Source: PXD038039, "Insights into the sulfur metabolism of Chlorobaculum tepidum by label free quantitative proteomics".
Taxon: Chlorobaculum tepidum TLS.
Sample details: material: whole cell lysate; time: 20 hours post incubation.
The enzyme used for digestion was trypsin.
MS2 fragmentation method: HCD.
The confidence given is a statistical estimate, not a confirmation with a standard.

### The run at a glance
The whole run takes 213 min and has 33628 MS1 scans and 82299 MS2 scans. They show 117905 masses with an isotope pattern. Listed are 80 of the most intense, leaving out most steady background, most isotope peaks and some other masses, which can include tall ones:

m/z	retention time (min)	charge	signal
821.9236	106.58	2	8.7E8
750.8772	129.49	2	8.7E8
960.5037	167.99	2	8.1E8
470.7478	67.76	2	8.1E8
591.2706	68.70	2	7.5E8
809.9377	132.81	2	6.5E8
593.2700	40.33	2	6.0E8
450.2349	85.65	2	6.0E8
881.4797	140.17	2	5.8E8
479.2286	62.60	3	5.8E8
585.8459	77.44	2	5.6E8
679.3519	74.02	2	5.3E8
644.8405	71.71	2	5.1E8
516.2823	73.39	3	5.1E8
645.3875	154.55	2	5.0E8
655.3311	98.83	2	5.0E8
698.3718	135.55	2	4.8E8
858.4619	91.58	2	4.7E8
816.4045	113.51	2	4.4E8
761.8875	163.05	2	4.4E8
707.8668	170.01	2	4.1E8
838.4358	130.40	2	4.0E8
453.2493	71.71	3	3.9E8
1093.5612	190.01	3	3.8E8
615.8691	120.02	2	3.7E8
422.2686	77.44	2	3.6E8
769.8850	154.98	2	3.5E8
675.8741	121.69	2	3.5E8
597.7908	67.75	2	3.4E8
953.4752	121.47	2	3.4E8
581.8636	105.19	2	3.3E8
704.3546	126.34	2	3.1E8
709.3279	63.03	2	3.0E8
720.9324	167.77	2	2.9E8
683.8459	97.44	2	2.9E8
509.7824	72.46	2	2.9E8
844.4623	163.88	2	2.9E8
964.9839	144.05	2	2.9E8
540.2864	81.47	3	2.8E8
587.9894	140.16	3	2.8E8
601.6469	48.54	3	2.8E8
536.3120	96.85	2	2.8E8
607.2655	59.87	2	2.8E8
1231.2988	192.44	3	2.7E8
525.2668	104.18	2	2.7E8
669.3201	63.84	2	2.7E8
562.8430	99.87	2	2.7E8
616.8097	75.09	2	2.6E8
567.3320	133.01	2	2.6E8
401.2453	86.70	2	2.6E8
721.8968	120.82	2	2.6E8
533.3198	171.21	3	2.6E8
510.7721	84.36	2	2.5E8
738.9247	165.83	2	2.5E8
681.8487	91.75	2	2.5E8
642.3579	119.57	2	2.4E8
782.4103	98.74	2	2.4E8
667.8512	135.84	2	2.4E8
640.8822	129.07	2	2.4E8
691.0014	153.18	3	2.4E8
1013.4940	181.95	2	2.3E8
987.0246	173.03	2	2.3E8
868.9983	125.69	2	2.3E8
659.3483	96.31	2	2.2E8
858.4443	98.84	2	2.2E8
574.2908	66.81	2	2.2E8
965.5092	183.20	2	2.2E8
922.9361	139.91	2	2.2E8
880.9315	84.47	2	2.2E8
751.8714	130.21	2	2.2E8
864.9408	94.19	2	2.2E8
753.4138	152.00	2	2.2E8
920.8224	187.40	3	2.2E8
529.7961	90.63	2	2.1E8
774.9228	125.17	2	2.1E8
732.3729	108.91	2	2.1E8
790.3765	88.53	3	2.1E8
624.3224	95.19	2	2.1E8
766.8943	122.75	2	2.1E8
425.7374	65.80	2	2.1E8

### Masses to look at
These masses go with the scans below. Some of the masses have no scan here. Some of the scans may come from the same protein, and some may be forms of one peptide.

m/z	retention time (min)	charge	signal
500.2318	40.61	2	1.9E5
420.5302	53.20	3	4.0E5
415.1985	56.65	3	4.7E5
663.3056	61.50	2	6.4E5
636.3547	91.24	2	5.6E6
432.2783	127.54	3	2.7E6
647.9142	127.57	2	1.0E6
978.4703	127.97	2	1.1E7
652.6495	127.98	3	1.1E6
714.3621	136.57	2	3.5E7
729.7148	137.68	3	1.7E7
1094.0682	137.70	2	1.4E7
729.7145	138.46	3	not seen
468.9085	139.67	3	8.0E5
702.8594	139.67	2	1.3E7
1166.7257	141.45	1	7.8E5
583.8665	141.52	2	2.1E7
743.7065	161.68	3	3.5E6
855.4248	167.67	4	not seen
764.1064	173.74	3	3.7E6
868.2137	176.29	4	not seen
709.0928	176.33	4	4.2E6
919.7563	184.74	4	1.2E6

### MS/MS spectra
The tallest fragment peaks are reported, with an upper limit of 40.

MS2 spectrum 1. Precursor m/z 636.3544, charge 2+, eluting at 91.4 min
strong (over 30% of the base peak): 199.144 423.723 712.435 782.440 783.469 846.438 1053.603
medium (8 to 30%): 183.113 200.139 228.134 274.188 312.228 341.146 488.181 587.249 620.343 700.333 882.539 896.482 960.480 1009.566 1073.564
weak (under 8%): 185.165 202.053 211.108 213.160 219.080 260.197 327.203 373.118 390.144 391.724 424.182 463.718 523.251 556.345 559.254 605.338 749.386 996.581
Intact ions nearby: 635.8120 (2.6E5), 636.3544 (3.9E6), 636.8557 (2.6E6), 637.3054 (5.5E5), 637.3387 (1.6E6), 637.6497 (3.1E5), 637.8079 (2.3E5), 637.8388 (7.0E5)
Matched peaks: 260.197 (y2+) | 620.343 (y5+) | 749.386 (y6+) | 846.438 (y7+) | 423.723 (y7++) | 960.480 (y8+) | 1073.564 (y9+) | 199.144 (b2+) | 312.228 (b3+) | 556.345 (y5-CH4SO+) | 782.440 (y7-CH4SO+) | 391.724 (y7-CH4SO++) | 896.482 (y8-CH4SO+) | 1009.566 (y9-CH4SO+) | 185.165 (internal VL-CO) | 200.139 (internal LN-CO) | 213.160 (internal VL) | 228.134 (internal LN) | 327.203 (internal VLN) | 341.146 (internal NPE) | 488.181 (internal PENM(ox)) | 587.249 (internal PENM(ox)V) | 700.333 (internal PENM(ox)VI)
ID: VVLNPENM(ox)VIK [almost certain]
Source protein: arsenite-transporting ATPase (CT1939, Q8KB52)
Looks chimeric with: AM(ox)GNVAPLVEVR, charge 2, m/z 636.34; its peaks: 219.080 (b2+) | 274.188 (y2+) | 390.144 (b4+) | 712.435 (y6+) | 783.469 (y7+) | 882.539 (y8+) | 996.581 (y9+) | 1053.603 (y10+)

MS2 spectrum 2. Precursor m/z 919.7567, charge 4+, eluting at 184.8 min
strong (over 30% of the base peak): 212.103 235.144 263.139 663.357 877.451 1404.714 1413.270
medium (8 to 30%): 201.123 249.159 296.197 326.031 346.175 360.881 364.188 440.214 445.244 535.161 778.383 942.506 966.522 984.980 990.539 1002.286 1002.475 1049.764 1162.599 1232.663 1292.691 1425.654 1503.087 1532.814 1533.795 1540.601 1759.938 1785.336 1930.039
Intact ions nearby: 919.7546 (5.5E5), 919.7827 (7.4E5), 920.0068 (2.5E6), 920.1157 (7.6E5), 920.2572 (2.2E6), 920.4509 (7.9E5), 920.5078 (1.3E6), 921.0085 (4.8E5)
Matched peaks: 663.357 (y5+) | 778.383 (y6+) | 877.451 (y7+) | 990.539 (y8+) | 1232.663 (y10+) | 1404.714 (y12+) | 1532.814 (y13+) | 1759.938 (y15+) | 1930.039 (y17+) | 263.139 (b2+) | 445.244 (b4-H2O+) | 235.144 (a2+) | 201.123 (internal LS) | 212.103 (internal PN) | 346.175 (internal SLY-H2O) | 364.188 (internal SLY) | 440.214 (internal PNVE)
ID: YVLSLYLPNVEVDKLAVNIKGDELLVDINNFR [highly likely]
Source protein: arsenite-transporting ATPase (CT1939, Q8KB52)

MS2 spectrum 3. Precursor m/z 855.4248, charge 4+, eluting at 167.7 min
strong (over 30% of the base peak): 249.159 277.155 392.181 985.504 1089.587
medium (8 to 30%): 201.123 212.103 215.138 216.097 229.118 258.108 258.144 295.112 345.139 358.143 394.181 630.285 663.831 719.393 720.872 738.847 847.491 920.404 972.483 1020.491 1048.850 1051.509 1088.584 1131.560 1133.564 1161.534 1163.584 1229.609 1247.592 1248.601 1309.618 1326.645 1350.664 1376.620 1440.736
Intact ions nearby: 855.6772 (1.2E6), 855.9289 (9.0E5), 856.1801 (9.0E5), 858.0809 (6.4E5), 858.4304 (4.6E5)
Matched peaks: 719.393 (y6+) | 847.491 (y7+) | 1163.584 (y10+) | 1326.645 (y11+) | 663.831 (y11++) | 277.155 (b2+) | 392.181 (b3+) | 1350.664 (b23++) | 258.144 (y2-H2O+) | 1309.618 (y11-NH3+) | 249.159 (a2+) | 201.123 (internal LS) | 212.103 (internal NP) | 215.138 (internal TL) | 216.097 (internal SQ) | 229.118 (internal DL) | 258.108 (internal QE) | 345.139 (internal SQE) | 358.143 (internal PME)
ID: LYDLSQELFSGRNPMEVLYSNDKTQTLEK [about even]
Source protein: arsenite-transporting ATPase (CT1939, Q8KB52), if the peptide is right

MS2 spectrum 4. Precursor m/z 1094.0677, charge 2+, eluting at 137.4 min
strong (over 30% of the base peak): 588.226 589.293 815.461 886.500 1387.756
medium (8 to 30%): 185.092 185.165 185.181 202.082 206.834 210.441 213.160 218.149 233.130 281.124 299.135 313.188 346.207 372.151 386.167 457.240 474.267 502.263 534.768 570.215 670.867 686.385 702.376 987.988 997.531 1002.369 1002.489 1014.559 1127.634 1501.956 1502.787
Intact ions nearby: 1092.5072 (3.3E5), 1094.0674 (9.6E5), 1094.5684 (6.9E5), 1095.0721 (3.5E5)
Matched peaks: 218.149 (y2+) | 346.207 (y3+) | 474.267 (y4+) | 589.293 (y5+) | 702.376 (y6+) | 815.461 (y7+) | 886.500 (y8+) | 1014.559 (y9+) | 1127.634 (y10+) | 1387.756 (y12+) | 1502.787 (y13+) | 987.988 (y18++) | 213.160 (b2+) | 457.240 (y4-NH3+) | 997.531 (y9-NH3+) | 185.165 (a2+) | 185.092 (internal PS) | 202.082 (internal SN) | 281.124 (internal PSN-H2O) | 299.135 (internal PSN) | 313.188 (internal LQA) | 372.151 (internal DQQ) | 386.167 (internal PSNS) | 502.263 (internal PYLQ) | 588.226 (internal PSNSSD) | 686.385 (internal PYLQAL)
ID: VLPSNSSDPYLQALIDQQAK [almost certain]
Source protein: arsenite-transporting ATPase (CT1939, Q8KB52)

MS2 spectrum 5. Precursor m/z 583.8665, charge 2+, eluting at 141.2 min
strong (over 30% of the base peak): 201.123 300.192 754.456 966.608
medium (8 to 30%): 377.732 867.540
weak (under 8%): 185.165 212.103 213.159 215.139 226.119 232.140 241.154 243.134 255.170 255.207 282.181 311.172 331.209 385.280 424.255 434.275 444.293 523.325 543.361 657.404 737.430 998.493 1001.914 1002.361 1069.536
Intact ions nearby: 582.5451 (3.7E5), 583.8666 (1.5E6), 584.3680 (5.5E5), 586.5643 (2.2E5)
Matched peaks: 232.140 (y2+) | 331.209 (y3+) | 444.293 (y4+) | 543.361 (y5+) | 657.404 (y6+) | 754.456 (y7+) | 377.732 (y7++) | 867.540 (y8+) | 434.275 (y8++) | 966.608 (y9+) | 201.123 (b2+) | 300.192 (b3+) | 737.430 (y7-NH3+) | 282.181 (b3-H2O+) | 185.165 (internal IV-CO) | 212.103 (internal PN) | 213.159 (internal IV) | 311.172 (internal PNV) | 424.255 (internal VLPN) | 523.325 (internal PNVLV)
ID: SIVLPNVLVGR [almost certain]
Source protein: arsenite-transporting ATPase (CT1939, Q8KB52)

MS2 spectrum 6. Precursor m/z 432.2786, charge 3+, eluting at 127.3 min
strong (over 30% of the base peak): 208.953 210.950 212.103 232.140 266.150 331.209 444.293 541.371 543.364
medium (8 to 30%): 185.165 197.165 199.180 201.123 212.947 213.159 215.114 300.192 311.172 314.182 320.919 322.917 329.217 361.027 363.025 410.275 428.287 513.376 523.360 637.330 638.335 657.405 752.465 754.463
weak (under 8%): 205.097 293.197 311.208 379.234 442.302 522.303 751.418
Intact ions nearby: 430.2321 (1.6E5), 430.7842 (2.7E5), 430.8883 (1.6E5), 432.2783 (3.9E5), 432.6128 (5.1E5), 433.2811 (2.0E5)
Compared with scan 5, the neutral mass is about 128.10 Da heavier. Shared peaks include that scan's y2+, y3+, y4+, y5+, y6+ and y7+. Moved by the same mass: that scan's b2+ to 329.217 (b3+ here), b3+ to 428.287 (b4+ here).
Matched peaks: 232.140 (y2+) | 331.209 (y3+) | 444.293 (y4+) | 543.364 (y5+) | 657.405 (y6+) | 754.463 (y7+) | 329.217 (b3+) | 428.287 (b4+) | 541.371 (b5+) | 752.465 (b7+) | 215.114 (y2-NH3+) | 314.182 (y3-NH3+) | 311.208 (b3-H2O+) | 410.275 (b4-H2O+) | 523.360 (b5-H2O+) | 513.376 (a5+) | 185.165 (internal IV-CO) | 201.123 (internal SI) | 212.103 (internal PN) | 213.159 (internal IV) | 300.192 (internal SIV) | 311.172 (internal PNV)
ID: KSIVLPNVLVGR [almost certain]
Source protein: arsenite-transporting ATPase (CT1939, Q8KB52)

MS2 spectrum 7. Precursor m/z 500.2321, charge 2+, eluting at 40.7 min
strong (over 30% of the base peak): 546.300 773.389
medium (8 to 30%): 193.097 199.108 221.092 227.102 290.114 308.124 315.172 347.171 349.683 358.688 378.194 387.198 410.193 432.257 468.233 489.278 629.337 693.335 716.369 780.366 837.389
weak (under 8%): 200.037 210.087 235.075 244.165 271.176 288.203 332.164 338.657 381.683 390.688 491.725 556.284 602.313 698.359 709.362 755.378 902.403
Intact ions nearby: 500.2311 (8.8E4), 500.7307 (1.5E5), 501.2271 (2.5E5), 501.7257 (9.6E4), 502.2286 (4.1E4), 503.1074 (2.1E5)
Matched peaks: 902.403 (y7+) | 227.102 (b2+) | 709.362 (y6-CH4SO+) | 199.108 (a2+) | 468.233 (precursor-CH4SO++) | 491.725 (precursor-NH3++)
ID: PEVNEHM(ox)K [less likely]
Source protein: arsenite-transporting ATPase (CT1939, Q8KB52), if the peptide is right

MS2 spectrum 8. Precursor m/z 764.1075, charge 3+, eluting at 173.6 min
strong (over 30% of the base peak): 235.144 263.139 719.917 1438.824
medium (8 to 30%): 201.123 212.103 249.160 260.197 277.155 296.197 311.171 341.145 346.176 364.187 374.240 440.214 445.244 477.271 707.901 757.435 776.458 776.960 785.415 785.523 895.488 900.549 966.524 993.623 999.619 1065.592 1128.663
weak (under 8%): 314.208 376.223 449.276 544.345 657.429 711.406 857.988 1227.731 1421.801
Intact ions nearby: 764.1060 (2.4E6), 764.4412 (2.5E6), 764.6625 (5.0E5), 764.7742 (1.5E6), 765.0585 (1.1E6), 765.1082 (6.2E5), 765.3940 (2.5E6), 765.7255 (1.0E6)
Compared with scan 2, this peptide measures about 1385.70 Da lighter. Recurring here: that scan's b2+. Shifted by that mass: that scan's y15+ to 374.240 (y3+ here), y17+ to 544.345 (y5+ here).
Matched peaks: 260.197 (y2+) | 374.240 (y3+) | 544.345 (y5+) | 657.429 (y6+) | 785.523 (y7+) | 900.549 (y8+) | 999.619 (y9+) | 1128.663 (y10+) | 1227.731 (y11+) | 1438.824 (y13+) | 719.917 (y13++) | 776.458 (y14++) | 857.988 (y15++) | 263.139 (b2+) | 376.223 (b3+) | 1421.801 (y13-NH3+) | 711.406 (y13-NH3++) | 445.244 (b4-H2O+) | 235.144 (a2+) | 201.123 (internal LS) | 212.103 (internal PN) | 249.160 (internal LY-CO) | 277.155 (internal LY) | 296.197 (internal LSL-H2O) | 311.171 (internal PNV) | 314.208 (internal LSL) | 346.176 (internal SLY-H2O) | 364.187 (internal SLY) | 440.214 (internal PNVE) | 477.271 (internal LSLY) | 776.960 (y14++ isotope)
ID: YVLSLYLPNVEVDKLAVNIK [almost certain]
Source protein: arsenite-transporting ATPase (CT1939, Q8KB52)

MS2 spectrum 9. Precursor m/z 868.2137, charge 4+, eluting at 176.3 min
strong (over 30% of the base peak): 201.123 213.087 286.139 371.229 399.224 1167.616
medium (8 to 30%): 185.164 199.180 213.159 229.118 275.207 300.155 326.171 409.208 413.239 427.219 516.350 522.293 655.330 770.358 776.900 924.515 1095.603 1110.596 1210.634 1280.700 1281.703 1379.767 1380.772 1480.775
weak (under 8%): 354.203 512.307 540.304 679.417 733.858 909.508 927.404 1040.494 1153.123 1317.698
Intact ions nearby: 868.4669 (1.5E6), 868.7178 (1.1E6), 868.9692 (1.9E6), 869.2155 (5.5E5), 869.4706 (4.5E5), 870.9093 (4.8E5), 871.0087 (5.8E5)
Matched peaks: no assignments
ID: unknown

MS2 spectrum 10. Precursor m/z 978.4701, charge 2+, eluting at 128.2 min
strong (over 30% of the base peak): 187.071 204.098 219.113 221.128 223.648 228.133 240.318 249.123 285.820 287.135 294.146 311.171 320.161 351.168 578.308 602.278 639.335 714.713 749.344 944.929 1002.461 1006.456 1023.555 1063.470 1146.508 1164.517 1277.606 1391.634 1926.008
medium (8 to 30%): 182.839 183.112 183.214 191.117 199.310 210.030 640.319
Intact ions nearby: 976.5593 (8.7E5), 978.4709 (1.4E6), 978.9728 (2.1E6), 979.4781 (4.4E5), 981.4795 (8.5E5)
Matched peaks: 204.098 (y2+) | 351.168 (y3+) | 602.278 (b6+) | 749.344 (b7+) | 1006.456 (b9+) | 1063.470 (b10+) | 1164.517 (b11+) | 1277.606 (b12+) | 1391.634 (b13+) | 187.071 (y2-NH3+) | 1146.508 (b11-H2O+) | 191.117 (internal FA-CO) | 219.113 (internal FA) | 221.128 (internal TF-CO) | 228.133 (internal LN) | 249.123 (internal TF) | 287.135 (internal QGT) | 320.161 (internal TFA)
ID: KTEGADFEQGTLNITFAN [almost certain]
Source protein: arsenite-transporting ATPase (CT1939, Q8KB52)

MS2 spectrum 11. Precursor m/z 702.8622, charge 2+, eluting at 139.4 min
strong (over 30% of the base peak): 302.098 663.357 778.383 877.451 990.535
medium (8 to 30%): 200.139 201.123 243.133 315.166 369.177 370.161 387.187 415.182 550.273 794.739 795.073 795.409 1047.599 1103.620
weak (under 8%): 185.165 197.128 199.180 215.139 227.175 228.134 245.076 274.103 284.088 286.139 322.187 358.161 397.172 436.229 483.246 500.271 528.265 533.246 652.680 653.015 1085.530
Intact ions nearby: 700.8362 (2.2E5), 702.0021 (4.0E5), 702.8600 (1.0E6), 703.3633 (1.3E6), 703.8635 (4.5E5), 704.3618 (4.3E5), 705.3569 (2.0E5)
Against scan 2, this peptide measures about 2271.29 Da lighter. The peaks in common include that scan's y5+, y6+, y7+ and y8+.
Matched peaks: 322.187 (y2+) | 436.229 (y3+) | 550.273 (y4+) | 663.357 (y5+) | 778.383 (y6+) | 877.451 (y7+) | 990.535 (y8+) | 1103.620 (y9+) | 302.098 (b3+) | 415.182 (b4+) | 528.265 (b5+) | 533.246 (y4-NH3+) | 284.088 (b3-H2O+) | 397.172 (b4-H2O+) | 274.103 (a3+) | 387.187 (a4+) | 500.271 (a5+) | 199.180 (internal LL-CO) | 200.139 (internal IN-CO) | 215.139 (internal EL-CO) | 227.175 (internal LL) | 228.134 (internal IN) | 243.133 (internal EL) | 245.076 (internal DE) | 358.161 (internal DEL)
ID: GDELLVDINNFR [almost certain]
Source protein: arsenite-transporting ATPase (CT1939, Q8KB52)

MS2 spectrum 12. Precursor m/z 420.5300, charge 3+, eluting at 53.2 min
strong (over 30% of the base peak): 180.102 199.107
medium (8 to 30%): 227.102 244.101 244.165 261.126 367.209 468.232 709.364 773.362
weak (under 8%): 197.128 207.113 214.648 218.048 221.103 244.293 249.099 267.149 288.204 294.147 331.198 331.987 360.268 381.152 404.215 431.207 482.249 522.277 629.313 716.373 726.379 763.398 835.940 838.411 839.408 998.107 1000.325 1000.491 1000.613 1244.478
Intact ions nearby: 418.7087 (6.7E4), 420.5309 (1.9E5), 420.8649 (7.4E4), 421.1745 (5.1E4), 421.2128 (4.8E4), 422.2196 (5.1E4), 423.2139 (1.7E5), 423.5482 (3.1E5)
Matched peaks: 294.147 (y2+) | 431.207 (y3+) | 773.362 (y6+) | 261.126 (b2+) | 367.209 (y3-CH4SO+) | 709.364 (y6-CH4SO+) | 838.411 (y7-CH4SO+) | 197.128 (b2-CH4SO+)
ID: LM(ox)PEVNEHM(ox)K [highly likely]
Source protein: arsenite-transporting ATPase (CT1939, Q8KB52)

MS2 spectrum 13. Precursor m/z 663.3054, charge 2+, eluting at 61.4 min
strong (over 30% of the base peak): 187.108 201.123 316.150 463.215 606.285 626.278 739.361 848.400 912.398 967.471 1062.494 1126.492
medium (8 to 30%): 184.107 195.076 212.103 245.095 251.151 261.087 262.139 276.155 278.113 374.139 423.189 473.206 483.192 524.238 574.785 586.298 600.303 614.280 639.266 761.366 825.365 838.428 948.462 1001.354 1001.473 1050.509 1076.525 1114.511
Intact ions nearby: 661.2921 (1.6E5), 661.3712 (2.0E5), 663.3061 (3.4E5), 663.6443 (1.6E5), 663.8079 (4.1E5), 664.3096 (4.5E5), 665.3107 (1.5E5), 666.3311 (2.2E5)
Matched peaks: 262.139 (y2+) | 463.215 (y4+) | 626.278 (y5+) | 739.361 (y6+) | 838.428 (y7+) | 967.471 (y8+) | 1114.511 (y9+) | 606.285 (y10++) | 212.103 (b2+) | 1050.509 (y9-CH4SO+) | 195.076 (b2-NH3+) | 184.107 (a2+) | 374.139 (internal PM(ox)E) | 473.206 (internal PM(ox)EV)
ID: NPM(ox)EVLYSNDK [almost certain]
Source protein: arsenite-transporting ATPase (CT1939, Q8KB52)
Looks chimeric with: TVDVSSVDTM(ox)KE, charge 2, m/z 663.81; its peaks: 201.123 (b2+) | 276.155 (y2+) | 316.150 (b3+) | 423.189 (y3+) | 524.238 (y4+) | 639.266 (y5+) | 825.365 (y7+) | 912.398 (y8+) | 1126.492 (y10+)

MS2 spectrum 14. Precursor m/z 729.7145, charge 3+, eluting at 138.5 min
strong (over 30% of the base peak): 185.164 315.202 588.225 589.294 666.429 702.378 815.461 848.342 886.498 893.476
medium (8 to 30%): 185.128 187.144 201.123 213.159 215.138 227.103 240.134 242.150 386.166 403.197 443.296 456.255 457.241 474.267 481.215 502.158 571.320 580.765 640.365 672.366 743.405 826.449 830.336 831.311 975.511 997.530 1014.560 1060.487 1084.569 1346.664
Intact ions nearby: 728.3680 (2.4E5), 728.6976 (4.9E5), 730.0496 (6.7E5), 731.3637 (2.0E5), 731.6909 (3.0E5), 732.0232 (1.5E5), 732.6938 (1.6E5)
Same neutral mass as scan 4, in a different charge state. Shared peaks include scan 4's b2+, y4+, y5+, y6+, y7+, y8+ and y9+.
Matched peaks: 474.267 (y4+) | 589.294 (y5+) | 702.378 (y6+) | 815.461 (y7+) | 886.498 (y8+) | 1014.560 (y9+) | 213.159 (b2+) | 1060.487 (b10+) | 201.123 (y2-NH3+) | 456.255 (y4-H2O+) | 457.241 (y4-NH3+) | 997.530 (y9-NH3+) | 185.164 (a2+) | 386.166 (internal PSNS) | 588.225 (internal PSNSSD)
ID: VLPSNSSDPYLQALIDQQAK [highly likely]
Source protein: arsenite-transporting ATPase (CT1939, Q8KB52)

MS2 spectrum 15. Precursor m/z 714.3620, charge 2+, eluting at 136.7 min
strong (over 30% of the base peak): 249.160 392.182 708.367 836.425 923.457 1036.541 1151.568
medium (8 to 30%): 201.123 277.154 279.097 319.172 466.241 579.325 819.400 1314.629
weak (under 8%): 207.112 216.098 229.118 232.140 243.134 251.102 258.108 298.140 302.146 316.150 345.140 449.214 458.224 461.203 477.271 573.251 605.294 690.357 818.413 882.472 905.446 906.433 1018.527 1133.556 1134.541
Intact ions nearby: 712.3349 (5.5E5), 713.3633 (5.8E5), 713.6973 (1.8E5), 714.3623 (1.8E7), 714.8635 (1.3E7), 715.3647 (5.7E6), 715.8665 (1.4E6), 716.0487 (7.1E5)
Matched peaks: 232.140 (y2+) | 319.172 (y3+) | 466.241 (y4+) | 579.325 (y5+) | 708.367 (y6+) | 836.425 (y7+) | 923.457 (y8+) | 1036.541 (y9+) | 1151.568 (y10+) | 1314.629 (y11+) | 277.154 (b2+) | 392.182 (b3+) | 302.146 (y3-NH3+) | 449.214 (y4-NH3+) | 690.357 (y6-H2O+) | 818.413 (y7-H2O+) | 819.400 (y7-NH3+) | 905.446 (y8-H2O+) | 906.433 (y8-NH3+) | 1018.527 (y9-H2O+) | 1133.556 (y10-H2O+) | 1134.541 (y10-NH3+) | 249.160 (a2+) | 201.123 (internal LS) | 216.098 (internal SQ) | 229.118 (internal DL) | 243.134 (internal EL) | 251.102 (internal YD-CO) | 258.108 (internal QE) | 279.097 (internal YD) | 298.140 (internal DLS-H2O) | 316.150 (internal DLS) | 345.140 (internal SQE) | 458.224 (internal LSQE)
ID: LYDLSQELFSGR [almost certain]
Source protein: arsenite-transporting ATPase (CT1939, Q8KB52)

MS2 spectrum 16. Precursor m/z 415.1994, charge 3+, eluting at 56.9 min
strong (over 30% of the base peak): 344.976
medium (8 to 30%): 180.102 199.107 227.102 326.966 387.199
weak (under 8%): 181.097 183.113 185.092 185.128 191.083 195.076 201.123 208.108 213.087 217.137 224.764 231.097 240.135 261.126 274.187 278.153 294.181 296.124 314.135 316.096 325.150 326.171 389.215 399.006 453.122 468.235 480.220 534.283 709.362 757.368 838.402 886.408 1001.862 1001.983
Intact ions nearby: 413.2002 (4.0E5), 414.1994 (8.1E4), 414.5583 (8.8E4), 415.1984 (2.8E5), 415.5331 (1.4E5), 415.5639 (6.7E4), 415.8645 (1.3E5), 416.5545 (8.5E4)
Relative to scan 12, the neutral mass is about 15.99 Da lighter. Recurring here: scan 12's b2+. Moved by the same mass: scan 12's y2+ to 278.153, y6+ to 757.368.
Matched peaks: 278.153 (y2+) | 208.108 (y3++) | 757.368 (y6+) | 886.408 (y7+) | 261.126 (b2+) | 294.181 (b3-CH4SO+)
ID: LM(ox)PEVNEHMK [highly likely]
Source protein: arsenite-transporting ATPase (CT1939, Q8KB52)

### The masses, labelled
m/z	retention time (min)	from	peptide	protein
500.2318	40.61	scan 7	PEVNEHM(ox)K (only a guess)	arsenite-transporting ATPase (Q8KB52), if the peptide is right
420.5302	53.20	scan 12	LM(ox)PEVNEHM(ox)K	arsenite-transporting ATPase (Q8KB52)
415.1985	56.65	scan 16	LM(ox)PEVNEHMK	arsenite-transporting ATPase (Q8KB52)
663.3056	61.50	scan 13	NPM(ox)EVLYSNDK	arsenite-transporting ATPase (Q8KB52)
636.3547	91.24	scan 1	VVLNPENM(ox)VIK	arsenite-transporting ATPase (Q8KB52)
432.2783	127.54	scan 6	KSIVLPNVLVGR	arsenite-transporting ATPase (Q8KB52)
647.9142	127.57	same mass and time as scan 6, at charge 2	KSIVLPNVLVGR	arsenite-transporting ATPase (Q8KB52)
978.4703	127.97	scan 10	KTEGADFEQGTLNITFAN	arsenite-transporting ATPase (Q8KB52)
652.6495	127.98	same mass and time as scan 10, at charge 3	KTEGADFEQGTLNITFAN	arsenite-transporting ATPase (Q8KB52)
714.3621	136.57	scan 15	LYDLSQELFSGR	arsenite-transporting ATPase (Q8KB52)
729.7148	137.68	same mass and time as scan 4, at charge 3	VLPSNSSDPYLQALIDQQAK	arsenite-transporting ATPase (Q8KB52)
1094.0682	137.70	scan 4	VLPSNSSDPYLQALIDQQAK	arsenite-transporting ATPase (Q8KB52)
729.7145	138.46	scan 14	VLPSNSSDPYLQALIDQQAK	arsenite-transporting ATPase (Q8KB52)
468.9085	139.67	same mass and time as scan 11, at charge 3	GDELLVDINNFR	arsenite-transporting ATPase (Q8KB52)
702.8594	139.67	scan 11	GDELLVDINNFR	arsenite-transporting ATPase (Q8KB52)
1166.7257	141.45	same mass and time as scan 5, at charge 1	SIVLPNVLVGR	arsenite-transporting ATPase (Q8KB52)
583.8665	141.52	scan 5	SIVLPNVLVGR	arsenite-transporting ATPase (Q8KB52)
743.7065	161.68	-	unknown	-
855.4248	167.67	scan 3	LYDLSQELFSGRNPMEVLYSNDKTQTLEK (uncertain)	arsenite-transporting ATPase (Q8KB52), if the peptide is right
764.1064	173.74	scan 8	YVLSLYLPNVEVDKLAVNIK	arsenite-transporting ATPase (Q8KB52)
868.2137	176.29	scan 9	unknown	-
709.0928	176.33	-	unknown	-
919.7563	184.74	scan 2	YVLSLYLPNVEVDKLAVNIKGDELLVDINNFR	arsenite-transporting ATPase (Q8KB52)

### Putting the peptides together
- Scans 1, 2, 4, 5, 6, 8, 10, 11, 12, 13, 14, 15 and 16: 11 peptides of arsenite-transporting ATPase (CT1939, Q8KB52). These scans cover residues 182-191, 207-217, 241-260, 290-312 and 323-384 of its 384 residues. Scans 3 and 7 may belong here too.